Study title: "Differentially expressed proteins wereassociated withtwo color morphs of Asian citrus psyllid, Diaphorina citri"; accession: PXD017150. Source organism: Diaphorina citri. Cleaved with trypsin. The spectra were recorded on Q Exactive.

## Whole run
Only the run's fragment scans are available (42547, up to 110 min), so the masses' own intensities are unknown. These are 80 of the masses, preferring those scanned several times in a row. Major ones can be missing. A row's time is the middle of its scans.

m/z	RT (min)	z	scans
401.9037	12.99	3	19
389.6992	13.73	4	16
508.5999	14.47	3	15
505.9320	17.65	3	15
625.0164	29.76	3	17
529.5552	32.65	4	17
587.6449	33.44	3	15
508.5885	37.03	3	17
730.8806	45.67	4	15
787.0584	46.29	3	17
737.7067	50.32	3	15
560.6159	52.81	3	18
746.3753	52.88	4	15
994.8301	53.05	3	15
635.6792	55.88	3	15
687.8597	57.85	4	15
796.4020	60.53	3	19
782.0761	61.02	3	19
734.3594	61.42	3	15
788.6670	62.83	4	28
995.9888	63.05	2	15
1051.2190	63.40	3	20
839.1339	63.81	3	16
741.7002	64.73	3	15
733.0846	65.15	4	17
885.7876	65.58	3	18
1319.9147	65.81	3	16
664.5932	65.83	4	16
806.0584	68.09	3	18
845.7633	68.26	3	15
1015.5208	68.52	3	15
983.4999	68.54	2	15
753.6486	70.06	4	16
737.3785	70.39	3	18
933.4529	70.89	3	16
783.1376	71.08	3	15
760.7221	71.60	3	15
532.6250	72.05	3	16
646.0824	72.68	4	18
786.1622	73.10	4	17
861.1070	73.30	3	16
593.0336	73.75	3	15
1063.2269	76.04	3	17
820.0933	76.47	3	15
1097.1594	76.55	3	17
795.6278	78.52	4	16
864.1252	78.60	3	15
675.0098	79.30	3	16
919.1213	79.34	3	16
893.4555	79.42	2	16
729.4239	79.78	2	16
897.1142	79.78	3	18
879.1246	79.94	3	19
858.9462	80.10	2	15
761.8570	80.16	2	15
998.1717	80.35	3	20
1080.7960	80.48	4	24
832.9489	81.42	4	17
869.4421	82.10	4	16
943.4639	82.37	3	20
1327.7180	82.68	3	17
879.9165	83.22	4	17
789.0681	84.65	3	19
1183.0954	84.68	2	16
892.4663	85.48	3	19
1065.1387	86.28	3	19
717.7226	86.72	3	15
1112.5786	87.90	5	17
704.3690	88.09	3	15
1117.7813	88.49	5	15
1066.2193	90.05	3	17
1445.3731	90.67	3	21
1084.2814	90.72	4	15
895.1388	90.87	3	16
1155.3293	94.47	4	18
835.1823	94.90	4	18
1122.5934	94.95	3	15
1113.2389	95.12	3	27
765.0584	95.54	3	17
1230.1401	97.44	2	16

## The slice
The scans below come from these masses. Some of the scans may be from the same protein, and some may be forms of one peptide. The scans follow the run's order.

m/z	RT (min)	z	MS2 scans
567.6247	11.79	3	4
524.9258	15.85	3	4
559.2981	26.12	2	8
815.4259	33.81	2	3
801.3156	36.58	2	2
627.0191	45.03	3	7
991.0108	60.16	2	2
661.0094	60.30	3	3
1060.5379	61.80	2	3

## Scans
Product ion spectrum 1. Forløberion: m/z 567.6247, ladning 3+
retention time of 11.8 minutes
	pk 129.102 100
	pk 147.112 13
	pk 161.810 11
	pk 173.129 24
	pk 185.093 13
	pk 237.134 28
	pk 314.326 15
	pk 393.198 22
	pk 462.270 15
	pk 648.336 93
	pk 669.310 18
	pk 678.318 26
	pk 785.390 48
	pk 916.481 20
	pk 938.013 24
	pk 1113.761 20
Putative peptide: KSIQTETQHGESLSR
Match probability: 60%
Peak assignments:
  393.198 y7++
  462.270 y4+
  648.336 y6+
  678.318 y12-NH3++
  785.390 y7+
  916.481 b8+

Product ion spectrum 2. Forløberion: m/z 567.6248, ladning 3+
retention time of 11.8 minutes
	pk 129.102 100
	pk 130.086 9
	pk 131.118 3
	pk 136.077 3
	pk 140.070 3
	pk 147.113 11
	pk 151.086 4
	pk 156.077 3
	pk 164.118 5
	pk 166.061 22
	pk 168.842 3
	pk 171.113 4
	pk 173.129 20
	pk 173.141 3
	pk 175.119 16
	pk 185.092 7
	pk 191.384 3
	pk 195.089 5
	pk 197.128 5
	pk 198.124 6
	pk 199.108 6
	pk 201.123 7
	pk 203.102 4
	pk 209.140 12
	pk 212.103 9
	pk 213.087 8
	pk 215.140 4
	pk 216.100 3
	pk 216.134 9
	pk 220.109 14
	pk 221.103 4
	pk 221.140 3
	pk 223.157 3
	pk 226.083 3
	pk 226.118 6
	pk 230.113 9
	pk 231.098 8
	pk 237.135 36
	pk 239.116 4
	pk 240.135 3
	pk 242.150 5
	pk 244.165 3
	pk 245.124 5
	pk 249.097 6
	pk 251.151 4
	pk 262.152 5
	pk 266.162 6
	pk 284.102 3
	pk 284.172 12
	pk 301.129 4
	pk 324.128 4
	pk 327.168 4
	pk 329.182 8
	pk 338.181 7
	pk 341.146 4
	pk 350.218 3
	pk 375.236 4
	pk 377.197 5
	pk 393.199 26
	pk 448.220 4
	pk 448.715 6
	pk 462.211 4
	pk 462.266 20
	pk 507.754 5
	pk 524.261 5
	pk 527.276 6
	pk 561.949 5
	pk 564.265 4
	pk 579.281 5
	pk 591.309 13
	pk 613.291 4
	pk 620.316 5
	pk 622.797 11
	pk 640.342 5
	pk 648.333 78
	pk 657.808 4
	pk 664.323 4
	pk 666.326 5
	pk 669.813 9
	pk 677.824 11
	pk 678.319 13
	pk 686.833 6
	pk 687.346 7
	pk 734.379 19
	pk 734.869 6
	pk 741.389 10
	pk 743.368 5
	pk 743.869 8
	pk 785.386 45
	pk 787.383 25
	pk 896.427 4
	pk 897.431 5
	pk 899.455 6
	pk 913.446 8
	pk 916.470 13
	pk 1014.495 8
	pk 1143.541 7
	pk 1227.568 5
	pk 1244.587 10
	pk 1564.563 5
Putative peptide: KSIQTETQHGESLSR
Match probability: 99%
Peak assignments:
  175.119 y1+
  198.124 b2-H2O+
  199.108 b2-NH3+
  216.134 b2+
  245.124 y2-NH3+
  262.152 y2+
  324.128 internal HGE
  329.182 internal SIQ
  375.236 y3+
  393.199 y7++
  448.220 y8-H2O++
  448.715 y8-NH3++
  462.266 y4+
  507.754 y9++
  527.276 b9++
  561.949 p-NH3+++
  591.309 y5+
  622.797 y11++
  648.333 y6+
  677.824 y12-H2O++
  678.319 y12-NH3++
  686.833 y12++
  743.368 y13++
  743.869 y13++ M+1
  785.386 y7+
  896.427 y8-NH3+
  899.455 b8-NH3+
  913.446 y8+
  916.470 b8+
  1014.495 y9+
  1143.541 y10+
  1227.568 y11-NH3+
  1244.587 y11+

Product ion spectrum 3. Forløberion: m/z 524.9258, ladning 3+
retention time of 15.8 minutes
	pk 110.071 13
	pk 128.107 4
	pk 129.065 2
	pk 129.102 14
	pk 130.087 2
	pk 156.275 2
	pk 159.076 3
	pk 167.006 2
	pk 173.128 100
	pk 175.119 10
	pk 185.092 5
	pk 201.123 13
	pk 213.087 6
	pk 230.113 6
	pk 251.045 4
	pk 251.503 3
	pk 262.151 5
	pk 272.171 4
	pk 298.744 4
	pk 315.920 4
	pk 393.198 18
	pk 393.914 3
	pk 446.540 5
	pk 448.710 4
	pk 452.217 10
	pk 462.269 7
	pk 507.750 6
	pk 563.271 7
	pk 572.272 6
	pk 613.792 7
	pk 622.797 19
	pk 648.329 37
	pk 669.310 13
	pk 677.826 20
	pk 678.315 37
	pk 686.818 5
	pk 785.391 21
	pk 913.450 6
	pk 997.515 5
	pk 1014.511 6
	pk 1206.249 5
Against scan 2, the neutral mass is about 128.10 Da lighter. Shared peaks include scan 2's y4+, y6+, y7+, y7++, y8+, y9++, y11++ and y12++.
Putative peptide: SIQTETQHGESLSR
Match probability: 99%
Peak assignments:
  110.071 immonium H
  173.128 a2+
  175.119 y1+
  201.123 b2+
  230.113 internal QT
  262.151 y2+
  393.198 y7++
  448.710 y8-NH3++
  462.269 y4+
  507.750 y9++
  563.271 y10-H2O++
  572.272 y10++
  613.792 y11-H2O++
  622.797 y11++
  648.329 y6+
  677.826 y12-H2O++
  678.315 y12-NH3++
  686.818 y12++
  785.391 y7+
  913.450 y8+

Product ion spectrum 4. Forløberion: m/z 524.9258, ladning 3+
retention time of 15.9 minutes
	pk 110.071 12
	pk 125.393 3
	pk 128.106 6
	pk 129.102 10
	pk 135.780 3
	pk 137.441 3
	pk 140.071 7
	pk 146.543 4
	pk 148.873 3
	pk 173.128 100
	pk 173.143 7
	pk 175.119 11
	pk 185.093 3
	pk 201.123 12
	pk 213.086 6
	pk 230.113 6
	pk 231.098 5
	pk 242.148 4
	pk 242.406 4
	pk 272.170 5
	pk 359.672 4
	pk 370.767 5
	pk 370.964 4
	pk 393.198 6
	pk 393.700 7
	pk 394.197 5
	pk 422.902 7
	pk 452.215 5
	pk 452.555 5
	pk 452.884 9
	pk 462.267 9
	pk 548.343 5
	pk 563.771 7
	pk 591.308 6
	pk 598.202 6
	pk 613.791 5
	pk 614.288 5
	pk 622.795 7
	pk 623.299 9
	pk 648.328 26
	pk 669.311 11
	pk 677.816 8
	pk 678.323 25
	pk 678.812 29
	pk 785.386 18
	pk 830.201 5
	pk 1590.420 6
The same precursor as scan 3 and at about the same time. The peaks in common include scan 3's b2+, y1+, y4+, y6+, y7+, y7++ and y11++.
Putative peptide: SIQTETQHGESLSR
Match probability: 99%
Peak assignments:
  110.071 immonium H
  173.128 a2+
  175.119 y1+
  201.123 b2+
  213.086 internal TE-H2O
  230.113 internal QT
  231.098 internal TE
  242.148 internal IQ
  393.198 y7++
  462.267 y4+
  591.308 y5+
  613.791 y11-H2O++
  614.288 y11-NH3++
  622.795 y11++
  623.299 y11++ M+1
  648.328 y6+
  677.816 y12-H2O++
  785.386 y7+

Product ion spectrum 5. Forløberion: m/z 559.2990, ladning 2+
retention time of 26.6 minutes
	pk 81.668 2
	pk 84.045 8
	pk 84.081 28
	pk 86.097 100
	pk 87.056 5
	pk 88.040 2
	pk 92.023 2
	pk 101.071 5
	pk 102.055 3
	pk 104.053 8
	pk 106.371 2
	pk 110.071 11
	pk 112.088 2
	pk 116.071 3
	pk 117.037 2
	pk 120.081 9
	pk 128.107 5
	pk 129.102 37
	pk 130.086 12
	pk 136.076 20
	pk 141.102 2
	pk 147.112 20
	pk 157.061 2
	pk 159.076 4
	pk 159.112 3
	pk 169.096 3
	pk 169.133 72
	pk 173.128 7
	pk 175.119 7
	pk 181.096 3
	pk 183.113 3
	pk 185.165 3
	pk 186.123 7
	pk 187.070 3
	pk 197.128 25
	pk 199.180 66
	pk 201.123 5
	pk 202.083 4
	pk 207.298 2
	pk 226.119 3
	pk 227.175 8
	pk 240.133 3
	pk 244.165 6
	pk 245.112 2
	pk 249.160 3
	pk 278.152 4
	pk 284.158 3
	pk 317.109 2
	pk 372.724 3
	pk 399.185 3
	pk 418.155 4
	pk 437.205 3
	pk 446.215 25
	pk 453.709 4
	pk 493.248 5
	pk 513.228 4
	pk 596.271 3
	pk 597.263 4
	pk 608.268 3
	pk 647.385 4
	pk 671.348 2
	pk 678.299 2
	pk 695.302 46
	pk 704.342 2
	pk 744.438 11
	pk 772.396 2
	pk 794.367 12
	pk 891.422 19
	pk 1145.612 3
Putative peptide: LIPVSDNTMK
Match probability: 99%
Peak assignments:
  84.081 immonium K-NH3
  86.097 immonium L/I
  87.056 immonium N
  88.040 immonium D
  104.053 immonium M
  129.102 y1-H2O+
  130.086 y1-NH3+
  147.112 y1+
  169.133 internal PV-CO
  197.128 internal PV
  199.180 a2+
  227.175 b2+
  278.152 y2+
  284.158 internal PVS
  317.109 internal SDN
  399.185 internal PVSD
  418.155 internal SDNT
  437.205 y8-H2O++
  446.215 y8++
  493.248 y4+
  513.228 internal PVSDN
  608.268 y5+
  695.302 y6+
  794.367 y7+
  891.422 y8+

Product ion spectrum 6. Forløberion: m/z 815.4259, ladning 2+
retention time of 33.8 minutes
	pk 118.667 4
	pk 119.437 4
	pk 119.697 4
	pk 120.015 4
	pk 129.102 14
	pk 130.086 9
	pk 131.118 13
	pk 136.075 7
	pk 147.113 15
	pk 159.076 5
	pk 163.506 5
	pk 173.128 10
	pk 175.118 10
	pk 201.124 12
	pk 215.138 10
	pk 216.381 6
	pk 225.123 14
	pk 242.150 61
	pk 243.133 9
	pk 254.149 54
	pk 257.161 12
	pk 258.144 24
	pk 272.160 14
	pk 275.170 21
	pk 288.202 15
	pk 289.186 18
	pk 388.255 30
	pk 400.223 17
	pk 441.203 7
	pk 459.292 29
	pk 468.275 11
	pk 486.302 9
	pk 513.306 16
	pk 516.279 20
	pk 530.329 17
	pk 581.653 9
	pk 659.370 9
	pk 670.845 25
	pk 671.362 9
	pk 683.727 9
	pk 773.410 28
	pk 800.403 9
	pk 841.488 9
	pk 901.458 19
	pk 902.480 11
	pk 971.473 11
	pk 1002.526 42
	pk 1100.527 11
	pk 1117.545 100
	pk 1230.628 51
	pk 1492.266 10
Putative peptide: ASLQLDTQNEAALQK
Match probability: 99%
Peak assignments:
  129.102 y1-H2O+
  130.086 y1-NH3+
  147.113 y1+
  159.076 b2+
  173.128 internal SL-CO
  201.124 internal SL
  242.150 internal LQ
  254.149 b3-H2O+
  257.161 y2-H2O+
  258.144 y2-NH3+
  272.160 b3+
  275.170 y2+
  388.255 y3+
  400.223 b4+
  459.292 y4+
  513.306 b5+
  530.329 y5+
  659.370 y6+
  670.845 y12-H2O++
  773.410 y7+
  901.458 y8+
  971.473 b9+
  1002.526 y9+
  1100.527 b10+
  1117.545 y10+
  1230.628 y11+

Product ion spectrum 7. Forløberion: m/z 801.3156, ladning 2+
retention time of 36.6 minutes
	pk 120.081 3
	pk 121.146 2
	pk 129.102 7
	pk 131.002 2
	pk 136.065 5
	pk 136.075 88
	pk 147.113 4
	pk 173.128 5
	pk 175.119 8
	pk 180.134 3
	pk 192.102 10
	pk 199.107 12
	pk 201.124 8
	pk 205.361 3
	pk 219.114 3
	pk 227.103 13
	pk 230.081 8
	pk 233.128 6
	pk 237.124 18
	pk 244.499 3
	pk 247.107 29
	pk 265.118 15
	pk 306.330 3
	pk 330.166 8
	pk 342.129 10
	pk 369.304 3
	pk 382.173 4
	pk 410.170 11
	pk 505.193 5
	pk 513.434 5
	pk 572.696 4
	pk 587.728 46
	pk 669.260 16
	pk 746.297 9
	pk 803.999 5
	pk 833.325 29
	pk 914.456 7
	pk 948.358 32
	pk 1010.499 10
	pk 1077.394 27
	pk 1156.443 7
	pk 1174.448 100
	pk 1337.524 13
Putative peptide: YTYPEDSGTYTC[Methylthio]R
Match probability: 99%
Peak assignments:
  136.075 immonium Y
  175.119 y1+
  199.107 internal PE-CO
  227.103 internal PE
  237.124 a2+
  247.107 b2-H2O+
  265.118 b2+
  342.129 internal PED
  410.170 b3-H2O+
  505.193 internal YPED
  587.728 y10++
  669.260 y11++
  746.297 y6+
  833.325 y7+
  948.358 y8+
  1077.394 y9+
  1156.443 y10-H2O+
  1174.448 y10+
  1337.524 y11+

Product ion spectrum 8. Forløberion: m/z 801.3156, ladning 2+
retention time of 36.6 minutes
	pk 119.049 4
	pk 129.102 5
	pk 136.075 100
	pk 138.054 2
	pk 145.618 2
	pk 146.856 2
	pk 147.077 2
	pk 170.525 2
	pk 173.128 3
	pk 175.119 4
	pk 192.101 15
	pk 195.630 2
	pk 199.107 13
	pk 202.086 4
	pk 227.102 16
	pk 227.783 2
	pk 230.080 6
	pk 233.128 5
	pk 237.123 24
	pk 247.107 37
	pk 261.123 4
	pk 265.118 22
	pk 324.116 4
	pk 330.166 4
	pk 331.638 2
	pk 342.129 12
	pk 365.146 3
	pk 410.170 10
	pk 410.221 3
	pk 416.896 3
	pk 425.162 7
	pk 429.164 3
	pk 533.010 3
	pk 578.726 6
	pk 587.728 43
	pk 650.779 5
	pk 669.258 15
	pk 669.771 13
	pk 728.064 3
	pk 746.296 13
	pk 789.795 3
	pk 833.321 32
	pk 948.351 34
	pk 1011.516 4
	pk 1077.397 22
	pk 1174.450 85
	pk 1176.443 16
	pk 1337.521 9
The same precursor as scan 7 and at about the same time. Recurring here: scan 7's y6+, y7+, y8+, y9+, y10+, y10++, y11+ and y11++.
Putative peptide: YTYPEDSGTYTC[Methylthio]R
Match probability: 99%
Peak assignments:
  136.075 immonium Y
  175.119 y1+
  199.107 internal PE-CO
  227.102 internal PE
  233.128 internal YP-CO
  237.123 a2+
  247.107 b2-H2O+
  261.123 internal YP
  265.118 b2+
  324.116 y2+
  342.129 internal PED
  410.170 b3-H2O+
  425.162 y3+
  429.164 internal PEDS
  578.726 y10-H2O++
  587.728 y10++
  669.258 y11++
  746.296 y6+
  833.321 y7+
  948.351 y8+
  1077.397 y9+
  1174.450 y10+
  1337.521 y11+

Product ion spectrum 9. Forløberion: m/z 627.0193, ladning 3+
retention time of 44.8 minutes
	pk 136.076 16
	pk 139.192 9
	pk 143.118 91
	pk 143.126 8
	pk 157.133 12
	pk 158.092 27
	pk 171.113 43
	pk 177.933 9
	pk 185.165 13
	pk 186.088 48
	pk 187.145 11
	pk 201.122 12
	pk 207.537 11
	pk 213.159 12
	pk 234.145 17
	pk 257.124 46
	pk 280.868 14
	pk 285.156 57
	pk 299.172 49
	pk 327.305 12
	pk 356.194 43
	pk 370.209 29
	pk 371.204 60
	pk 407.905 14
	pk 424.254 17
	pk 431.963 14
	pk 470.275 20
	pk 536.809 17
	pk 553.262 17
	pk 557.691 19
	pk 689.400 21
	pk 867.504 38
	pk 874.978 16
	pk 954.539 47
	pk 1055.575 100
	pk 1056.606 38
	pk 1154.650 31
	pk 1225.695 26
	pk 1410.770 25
Putative peptide: AVNALGQAVTSGNLLVHSK
Match probability: 99%
Peak assignments:
  143.118 a2+
  158.092 internal NA-CO
  171.113 b2+
  185.165 internal LV-CO
  186.088 internal NA
  201.122 internal VT
  213.159 internal LV
  234.145 y2+
  257.124 internal GQA
  285.156 b3+
  299.172 internal NAL
  356.194 b4+
  370.209 internal ALGQ
  371.204 y3+
  470.275 y4+
  867.504 y8+
  954.539 y9+
  1055.575 y10+
  1154.650 y11+
  1225.695 y12+
  1410.770 y14+

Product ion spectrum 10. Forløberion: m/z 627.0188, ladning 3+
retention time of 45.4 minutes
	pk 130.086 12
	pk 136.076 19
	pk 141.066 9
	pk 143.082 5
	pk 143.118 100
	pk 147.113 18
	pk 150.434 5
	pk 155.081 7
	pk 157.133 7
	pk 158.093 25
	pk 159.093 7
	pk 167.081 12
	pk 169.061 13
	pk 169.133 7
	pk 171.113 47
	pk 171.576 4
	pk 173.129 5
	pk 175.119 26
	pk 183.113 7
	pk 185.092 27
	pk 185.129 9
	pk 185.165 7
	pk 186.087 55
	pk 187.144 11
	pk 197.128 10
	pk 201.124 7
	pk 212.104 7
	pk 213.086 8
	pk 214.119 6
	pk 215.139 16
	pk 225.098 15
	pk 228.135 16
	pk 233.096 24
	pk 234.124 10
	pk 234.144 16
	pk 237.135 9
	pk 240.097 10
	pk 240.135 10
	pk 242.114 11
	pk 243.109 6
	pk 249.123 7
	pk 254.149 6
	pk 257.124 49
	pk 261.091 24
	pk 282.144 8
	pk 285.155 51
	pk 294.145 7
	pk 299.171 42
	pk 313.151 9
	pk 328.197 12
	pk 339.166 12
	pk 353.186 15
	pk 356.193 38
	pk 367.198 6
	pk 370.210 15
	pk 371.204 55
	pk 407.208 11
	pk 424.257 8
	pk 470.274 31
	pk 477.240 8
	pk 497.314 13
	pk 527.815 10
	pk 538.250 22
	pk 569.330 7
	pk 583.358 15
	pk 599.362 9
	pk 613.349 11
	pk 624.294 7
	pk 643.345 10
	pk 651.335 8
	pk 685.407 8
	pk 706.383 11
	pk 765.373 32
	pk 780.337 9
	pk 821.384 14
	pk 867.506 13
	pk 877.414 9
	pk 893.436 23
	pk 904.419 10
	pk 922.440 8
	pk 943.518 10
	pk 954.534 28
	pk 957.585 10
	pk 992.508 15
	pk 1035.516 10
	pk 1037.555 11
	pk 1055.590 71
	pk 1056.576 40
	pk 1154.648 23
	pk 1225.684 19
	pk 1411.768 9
Same precursor as scan 9. Recurring here: scan 9's y2+, y3+, y4+, y8+, y9+, y10+, y11+ and y12+.
Putative peptide: AVNALGQAVTSGNLLVHSK
Match probability: 99%
Peak assignments:
  130.086 y1-NH3+
  143.118 a2+
  147.113 y1+
  171.113 b2+
  234.144 y2+
  257.124 internal GQA
  285.155 b3+
  299.171 internal NAL
  328.197 a4+
  339.166 b4-NH3+
  353.186 y3-H2O+
  356.193 b4+
  370.210 internal ALGQ
  371.204 y3+
  470.274 y4+
  583.358 y5+
  613.349 y12++
  867.506 y8+
  954.534 y9+
  1055.590 y10+
  1154.648 y11+
  1225.684 y12+

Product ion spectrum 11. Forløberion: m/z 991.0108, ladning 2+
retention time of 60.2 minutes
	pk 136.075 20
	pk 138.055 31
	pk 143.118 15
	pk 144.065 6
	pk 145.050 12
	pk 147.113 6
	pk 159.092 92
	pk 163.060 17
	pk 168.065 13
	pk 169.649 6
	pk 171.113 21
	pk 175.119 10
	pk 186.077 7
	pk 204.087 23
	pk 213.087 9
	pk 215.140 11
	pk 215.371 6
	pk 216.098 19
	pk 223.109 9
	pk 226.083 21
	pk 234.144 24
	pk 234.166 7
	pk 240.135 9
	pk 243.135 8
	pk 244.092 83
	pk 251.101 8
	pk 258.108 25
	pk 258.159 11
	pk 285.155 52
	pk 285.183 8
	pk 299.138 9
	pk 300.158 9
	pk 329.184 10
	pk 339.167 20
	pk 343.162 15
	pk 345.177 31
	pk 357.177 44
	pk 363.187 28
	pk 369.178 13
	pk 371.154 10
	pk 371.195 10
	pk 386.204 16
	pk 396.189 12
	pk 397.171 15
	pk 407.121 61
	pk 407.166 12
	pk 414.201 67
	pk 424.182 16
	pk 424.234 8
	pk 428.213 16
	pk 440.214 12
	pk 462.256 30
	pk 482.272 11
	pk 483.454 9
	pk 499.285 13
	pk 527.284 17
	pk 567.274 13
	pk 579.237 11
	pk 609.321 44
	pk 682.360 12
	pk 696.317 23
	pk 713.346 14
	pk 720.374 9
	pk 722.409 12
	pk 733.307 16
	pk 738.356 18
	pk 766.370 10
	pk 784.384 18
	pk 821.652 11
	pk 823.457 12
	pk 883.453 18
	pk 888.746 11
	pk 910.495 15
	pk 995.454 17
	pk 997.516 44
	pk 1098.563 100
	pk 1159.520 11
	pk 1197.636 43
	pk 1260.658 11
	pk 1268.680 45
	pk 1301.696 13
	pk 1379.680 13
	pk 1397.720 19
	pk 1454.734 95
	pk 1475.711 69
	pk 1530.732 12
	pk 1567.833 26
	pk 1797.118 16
Putative peptide: AVNELGEAVTSSTLFVESK
Match probability: 99%
Peak assignments:
  143.118 a2+
  147.113 y1+
  171.113 b2+
  215.140 internal TL
  216.098 internal NE-CO
  226.083 internal NE-H2O
  234.144 y2+
  243.135 internal EL
  244.092 internal NE
  258.108 internal GEA
  285.155 b3+
  300.158 internal ELG
  339.167 internal NEL-H2O
  343.162 internal VNE
  345.177 y3-H2O+
  357.177 internal NEL
  363.187 y3+
  371.195 internal LGEA
  386.204 a4+
  396.189 b4-H2O+
  397.171 b4-NH3+
  414.201 b4+
  462.256 y4+
  499.285 a5+
  527.284 b5+
  567.274 b6-NH3+
  609.321 y5+
  696.317 b7-NH3+
  713.346 b7+
  722.409 y6+
  766.370 b8-H2O+
  784.384 b8+
  823.457 y7+
  883.453 b9+
  910.495 y8+
  997.516 y9+
  1098.563 y10+
  1197.636 y11+
  1268.680 y12+
  1397.720 y13+
  1454.734 y14+
  1567.833 y15+

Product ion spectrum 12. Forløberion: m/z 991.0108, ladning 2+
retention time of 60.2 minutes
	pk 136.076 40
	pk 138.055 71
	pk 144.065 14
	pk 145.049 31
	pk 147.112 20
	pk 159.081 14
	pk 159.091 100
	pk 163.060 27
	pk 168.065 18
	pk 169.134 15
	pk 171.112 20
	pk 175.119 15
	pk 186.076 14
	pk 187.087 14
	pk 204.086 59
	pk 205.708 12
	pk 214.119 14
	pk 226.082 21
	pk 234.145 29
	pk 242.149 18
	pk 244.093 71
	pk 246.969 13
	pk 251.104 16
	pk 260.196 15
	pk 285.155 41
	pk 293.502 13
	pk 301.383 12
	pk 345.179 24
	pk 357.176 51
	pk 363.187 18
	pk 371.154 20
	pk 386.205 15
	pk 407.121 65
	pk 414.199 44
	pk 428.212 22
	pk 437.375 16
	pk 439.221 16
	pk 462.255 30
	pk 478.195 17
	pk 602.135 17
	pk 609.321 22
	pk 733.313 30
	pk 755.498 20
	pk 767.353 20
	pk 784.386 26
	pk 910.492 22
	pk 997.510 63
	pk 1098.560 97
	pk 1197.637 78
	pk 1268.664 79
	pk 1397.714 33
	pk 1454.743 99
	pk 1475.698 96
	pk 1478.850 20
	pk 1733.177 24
The same precursor as scan 11 and at about the same time. Recurring here: that scan's y5+, y8+, y9+, y10+, y11+, y12+, y13+ and y14+.
Putative peptide: AVNELGEAVTSSTLFVESK
Match probability: 99%
Peak assignments:
  147.112 y1+
  171.112 b2+
  214.119 internal VN
  226.082 internal NE-H2O
  234.145 y2+
  244.093 internal NE
  285.155 b3+
  345.179 y3-H2O+
  357.176 internal NEL
  363.187 y3+
  386.205 a4+
  414.199 b4+
  462.255 y4+
  609.321 y5+
  767.353 b8-NH3+
  784.386 b8+
  910.492 y8+
  997.510 y9+
  1098.560 y10+
  1197.637 y11+
  1268.664 y12+
  1397.714 y13+
  1454.743 y14+

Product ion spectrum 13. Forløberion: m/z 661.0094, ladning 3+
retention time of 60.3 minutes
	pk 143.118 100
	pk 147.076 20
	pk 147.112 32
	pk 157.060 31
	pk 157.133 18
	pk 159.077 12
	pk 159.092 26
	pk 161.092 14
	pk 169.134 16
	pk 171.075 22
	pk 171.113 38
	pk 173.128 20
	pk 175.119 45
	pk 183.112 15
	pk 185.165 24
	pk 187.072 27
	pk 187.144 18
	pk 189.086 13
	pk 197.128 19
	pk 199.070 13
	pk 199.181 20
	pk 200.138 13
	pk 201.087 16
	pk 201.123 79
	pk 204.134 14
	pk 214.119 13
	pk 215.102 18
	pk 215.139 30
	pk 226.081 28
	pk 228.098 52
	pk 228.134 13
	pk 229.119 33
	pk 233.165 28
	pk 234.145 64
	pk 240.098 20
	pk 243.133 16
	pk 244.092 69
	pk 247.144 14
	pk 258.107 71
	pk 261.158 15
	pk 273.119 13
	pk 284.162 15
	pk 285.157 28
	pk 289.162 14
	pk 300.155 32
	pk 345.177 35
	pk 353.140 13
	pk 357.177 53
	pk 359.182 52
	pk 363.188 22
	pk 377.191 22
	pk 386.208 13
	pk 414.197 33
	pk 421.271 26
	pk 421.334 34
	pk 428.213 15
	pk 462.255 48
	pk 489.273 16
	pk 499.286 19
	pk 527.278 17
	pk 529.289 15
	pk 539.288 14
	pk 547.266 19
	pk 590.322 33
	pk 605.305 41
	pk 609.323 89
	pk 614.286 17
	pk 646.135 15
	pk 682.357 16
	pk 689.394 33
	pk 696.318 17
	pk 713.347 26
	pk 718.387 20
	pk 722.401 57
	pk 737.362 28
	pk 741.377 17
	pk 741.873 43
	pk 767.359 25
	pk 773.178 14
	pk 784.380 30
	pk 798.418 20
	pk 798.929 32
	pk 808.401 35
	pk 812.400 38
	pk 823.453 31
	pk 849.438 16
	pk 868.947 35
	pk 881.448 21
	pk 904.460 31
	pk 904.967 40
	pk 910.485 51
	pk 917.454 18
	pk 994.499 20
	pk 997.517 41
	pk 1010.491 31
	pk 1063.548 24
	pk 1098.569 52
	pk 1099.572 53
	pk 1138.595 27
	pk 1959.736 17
The same neutral mass as scan 11, in a different charge state and at about the same time. The peaks in common include scan 11's y3+, y4+, y5+, y6+, y7+, y8+, y9+ and y10+.
Putative peptide: AVNELGEAVTSSTLFVESK
Match probability: 99%
Peak assignments:
  143.118 a2+
  147.112 y1+
  171.113 b2+
  234.145 y2+
  240.098 internal GEA-H2O
  258.107 internal GEA
  285.157 b3+
  300.155 internal ELG
  345.177 y3-H2O+
  357.177 internal NEL
  363.188 y3+
  414.197 b4+
  462.255 y4+
  489.273 internal LFVE
  499.286 a5+
  527.278 b5+
  590.322 y11-H2O++
  609.323 y5+
  696.318 b7-NH3+
  713.347 b7+
  722.401 y6+
  767.359 b8-NH3+
  784.380 b8+
  823.453 y7+
  910.485 y8+
  997.517 y9+
  1098.569 y10+
  1099.572 y10+ M+1

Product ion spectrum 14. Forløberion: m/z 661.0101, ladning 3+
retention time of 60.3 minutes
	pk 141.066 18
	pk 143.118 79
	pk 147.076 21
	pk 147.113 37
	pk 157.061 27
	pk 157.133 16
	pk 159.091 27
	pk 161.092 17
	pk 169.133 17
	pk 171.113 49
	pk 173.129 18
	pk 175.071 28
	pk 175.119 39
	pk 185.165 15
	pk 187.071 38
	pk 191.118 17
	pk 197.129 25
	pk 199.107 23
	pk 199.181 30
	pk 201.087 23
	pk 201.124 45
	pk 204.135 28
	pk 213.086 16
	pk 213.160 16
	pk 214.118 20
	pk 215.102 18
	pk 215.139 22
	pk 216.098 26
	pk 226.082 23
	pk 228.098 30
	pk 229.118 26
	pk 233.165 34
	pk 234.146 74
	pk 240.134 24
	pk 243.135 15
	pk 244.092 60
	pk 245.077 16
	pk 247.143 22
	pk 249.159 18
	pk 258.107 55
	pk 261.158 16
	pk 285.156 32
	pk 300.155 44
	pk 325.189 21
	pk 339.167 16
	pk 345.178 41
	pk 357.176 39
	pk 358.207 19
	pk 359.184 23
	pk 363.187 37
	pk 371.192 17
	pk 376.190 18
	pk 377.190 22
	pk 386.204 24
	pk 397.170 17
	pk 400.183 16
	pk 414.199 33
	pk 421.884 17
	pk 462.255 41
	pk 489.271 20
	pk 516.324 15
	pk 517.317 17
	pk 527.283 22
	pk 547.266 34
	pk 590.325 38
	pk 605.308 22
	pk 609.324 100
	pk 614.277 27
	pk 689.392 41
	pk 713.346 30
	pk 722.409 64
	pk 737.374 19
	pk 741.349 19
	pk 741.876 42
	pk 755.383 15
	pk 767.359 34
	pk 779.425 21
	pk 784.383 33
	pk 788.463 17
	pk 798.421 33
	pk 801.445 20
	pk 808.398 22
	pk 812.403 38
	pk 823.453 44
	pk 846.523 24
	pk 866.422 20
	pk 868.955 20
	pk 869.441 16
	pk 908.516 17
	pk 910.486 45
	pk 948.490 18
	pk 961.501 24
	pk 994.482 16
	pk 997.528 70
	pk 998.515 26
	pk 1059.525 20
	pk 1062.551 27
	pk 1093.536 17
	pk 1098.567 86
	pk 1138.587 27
The same neutral mass as scan 11, at another charge and at about the same time. The peaks in common include that scan's y3+, y4+, y5+, y6+, y7+, y8+, y9+ and y10+.
Putative peptide: AVNELGEAVTSSTLFVESK
Match probability: 99%
Peak assignments:
  143.118 a2+
  147.113 y1+
  171.113 b2+
  234.146 y2+
  258.107 internal GEA
  285.156 b3+
  300.155 internal ELG
  339.167 internal NEL-H2O
  345.178 y3-H2O+
  357.176 internal NEL
  363.187 y3+
  371.192 internal LGEA
  376.190 internal FVE
  386.204 a4+
  397.170 b4-NH3+
  414.199 b4+
  462.255 y4+
  489.271 internal LFVE
  527.283 b5+
  609.324 y5+
  713.346 b7+
  722.409 y6+
  767.359 b8-NH3+
  784.383 b8+
  823.453 y7+
  866.422 b9-NH3+
  910.486 y8+
  997.528 y9+
  1098.567 y10+

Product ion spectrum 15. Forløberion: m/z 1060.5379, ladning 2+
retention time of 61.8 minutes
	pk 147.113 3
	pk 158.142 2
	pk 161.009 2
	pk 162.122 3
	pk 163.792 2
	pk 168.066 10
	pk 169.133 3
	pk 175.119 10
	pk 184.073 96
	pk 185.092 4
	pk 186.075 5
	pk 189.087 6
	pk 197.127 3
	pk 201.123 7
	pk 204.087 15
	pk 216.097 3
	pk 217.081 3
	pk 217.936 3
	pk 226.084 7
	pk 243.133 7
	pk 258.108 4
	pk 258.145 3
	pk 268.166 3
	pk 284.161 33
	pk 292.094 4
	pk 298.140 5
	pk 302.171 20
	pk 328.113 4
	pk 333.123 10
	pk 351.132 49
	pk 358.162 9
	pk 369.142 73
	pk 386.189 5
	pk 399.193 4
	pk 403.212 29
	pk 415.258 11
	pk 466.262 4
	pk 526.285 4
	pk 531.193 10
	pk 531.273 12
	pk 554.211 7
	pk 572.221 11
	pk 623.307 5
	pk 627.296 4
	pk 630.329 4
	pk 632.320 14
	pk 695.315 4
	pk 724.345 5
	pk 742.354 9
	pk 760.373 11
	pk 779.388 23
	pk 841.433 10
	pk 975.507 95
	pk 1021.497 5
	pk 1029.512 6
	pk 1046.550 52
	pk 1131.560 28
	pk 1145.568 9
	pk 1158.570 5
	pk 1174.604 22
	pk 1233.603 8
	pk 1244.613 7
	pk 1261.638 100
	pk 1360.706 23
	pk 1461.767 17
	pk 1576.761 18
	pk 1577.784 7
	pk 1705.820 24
Putative peptide: TSIIEDTVSQAPVFTQPMR
Match probability: 99%
Peak assignments:
  169.133 internal PV-CO
  175.119 y1+
  189.087 b2+
  197.127 internal PV
  201.123 internal SI
  216.097 internal SQ
  217.081 internal DT
  243.133 internal IE
  268.166 internal APV
  284.161 b3-H2O+
  302.171 b3+
  358.162 internal IED
  386.189 y3-NH3+
  403.212 y3+
  415.258 b4+
  526.285 b5-H2O+
  531.273 y4+
  632.320 y5+
  742.354 b7-H2O+
  760.373 b7+
  779.388 y6+
  841.433 b8-H2O+
  975.507 y8+
  1029.512 y9-NH3+
  1046.550 y9+
  1145.568 b11+
  1174.604 y10+
  1244.613 y11-NH3+
  1261.638 y11+
  1360.706 y12+
  1461.767 y13+
  1705.820 y15+

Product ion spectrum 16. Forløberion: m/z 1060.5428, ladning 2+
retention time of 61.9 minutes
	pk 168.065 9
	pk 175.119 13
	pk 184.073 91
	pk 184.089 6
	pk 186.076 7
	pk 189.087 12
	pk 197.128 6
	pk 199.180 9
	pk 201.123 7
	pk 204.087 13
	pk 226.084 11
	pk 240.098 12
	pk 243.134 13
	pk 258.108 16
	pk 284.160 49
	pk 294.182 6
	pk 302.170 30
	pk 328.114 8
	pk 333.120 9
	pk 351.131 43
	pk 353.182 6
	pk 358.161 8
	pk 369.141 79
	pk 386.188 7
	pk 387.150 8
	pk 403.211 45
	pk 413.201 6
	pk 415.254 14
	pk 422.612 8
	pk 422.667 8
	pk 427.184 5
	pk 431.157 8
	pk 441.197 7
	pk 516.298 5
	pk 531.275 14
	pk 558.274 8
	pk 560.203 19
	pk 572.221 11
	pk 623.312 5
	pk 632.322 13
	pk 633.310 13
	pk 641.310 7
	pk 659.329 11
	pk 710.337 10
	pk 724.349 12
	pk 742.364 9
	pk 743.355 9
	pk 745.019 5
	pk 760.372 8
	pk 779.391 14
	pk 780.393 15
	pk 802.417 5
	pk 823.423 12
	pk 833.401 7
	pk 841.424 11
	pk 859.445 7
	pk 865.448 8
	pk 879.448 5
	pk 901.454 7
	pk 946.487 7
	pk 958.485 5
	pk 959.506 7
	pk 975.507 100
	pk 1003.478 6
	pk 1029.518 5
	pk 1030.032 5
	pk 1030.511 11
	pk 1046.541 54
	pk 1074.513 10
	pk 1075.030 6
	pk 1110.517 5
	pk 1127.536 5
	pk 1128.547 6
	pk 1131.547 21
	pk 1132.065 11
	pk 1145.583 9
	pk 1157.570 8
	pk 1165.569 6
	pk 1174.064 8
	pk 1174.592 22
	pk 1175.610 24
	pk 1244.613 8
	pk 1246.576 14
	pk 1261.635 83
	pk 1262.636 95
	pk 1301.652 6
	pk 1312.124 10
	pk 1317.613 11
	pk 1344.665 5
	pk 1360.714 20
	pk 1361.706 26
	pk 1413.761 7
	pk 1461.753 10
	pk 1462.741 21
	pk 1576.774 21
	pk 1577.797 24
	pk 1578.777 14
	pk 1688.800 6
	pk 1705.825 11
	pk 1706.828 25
Same precursor as scan 15 and at about the same time. The peaks in common include scan 15's y6+, y8+, y9+, y10+, y11+, y12+, y13+ and y15+.
Putative peptide: TSIIEDTVSQAPVFTQPMR
Match probability: 99%
Peak assignments:
  175.119 y1+
  189.087 b2+
  197.128 internal PV
  201.123 internal SI
  243.134 internal IE
  284.160 b3-H2O+
  302.170 b3+
  358.161 internal IED
  386.188 y3-NH3+
  403.211 y3+
  415.254 b4+
  531.275 y4+
  632.322 y5+
  641.310 b6-H2O+
  659.329 b6+
  742.364 b7-H2O+
  760.372 b7+
  779.391 y6+
  780.393 y14-NH3++
  841.424 b8-H2O+
  859.445 b8+
  901.454 y16-NH3++
  946.487 b9+
  958.485 y8-NH3+
  975.507 y8+
  1029.518 y9-NH3+
  1046.541 y9+
  1074.513 b10+
  1128.547 b11-NH3+
  1145.583 b11+
  1157.570 y10-NH3+
  1174.592 y10+
  1244.613 y11-NH3+
  1261.635 y11+
  1262.636 y11+ M+1
  1360.714 y12+
  1361.706 y12+ M+1
  1461.753 y13+
  1576.774 y14+
  1688.800 y15-NH3+
  1705.825 y15+

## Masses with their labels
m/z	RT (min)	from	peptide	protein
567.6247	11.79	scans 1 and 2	KSIQTETQHGESLSR	LOW QUALITY PROTEIN: titin (A0A3Q0IN52)
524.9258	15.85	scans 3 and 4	SIQTETQHGESLSR	LOW QUALITY PROTEIN: titin (A0A3Q0IN52)
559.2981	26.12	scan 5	LIPVSDNTMK	LOW QUALITY PROTEIN: titin (A0A3Q0IN52)
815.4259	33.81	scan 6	ASLQLDTQNEAALQK	LOW QUALITY PROTEIN: titin (A0A3Q0IN52)
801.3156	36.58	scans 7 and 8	YTYPEDSGTYTC[Methylthio]R	LOW QUALITY PROTEIN: titin (A0A3Q0IN52)
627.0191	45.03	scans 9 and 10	AVNALGQAVTSGNLLVHSK	LOW QUALITY PROTEIN: titin (A0A3Q0IN52)
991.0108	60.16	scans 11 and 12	AVNELGEAVTSSTLFVESK	LOW QUALITY PROTEIN: titin (A0A3Q0IN52)
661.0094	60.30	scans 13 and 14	AVNELGEAVTSSTLFVESK	LOW QUALITY PROTEIN: titin (A0A3Q0IN52)
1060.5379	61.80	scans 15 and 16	TSIIEDTVSQAPVFTQPMR	LOW QUALITY PROTEIN: titin (A0A3Q0IN52)

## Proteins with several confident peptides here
- Scans 2, 3, 4, 5, 6, 7, 8, 9, 10, 11, 12, 13, 14, 15 and 16: 8 peptides of LOW QUALITY PROTEIN: titin (LOC103524768, A0A3Q0IN52). These scans cover residues 1600-1609, 1653-1686, 1698-1716 and 1772-1818 of its 4619 residues. Scan 1 may belong here too.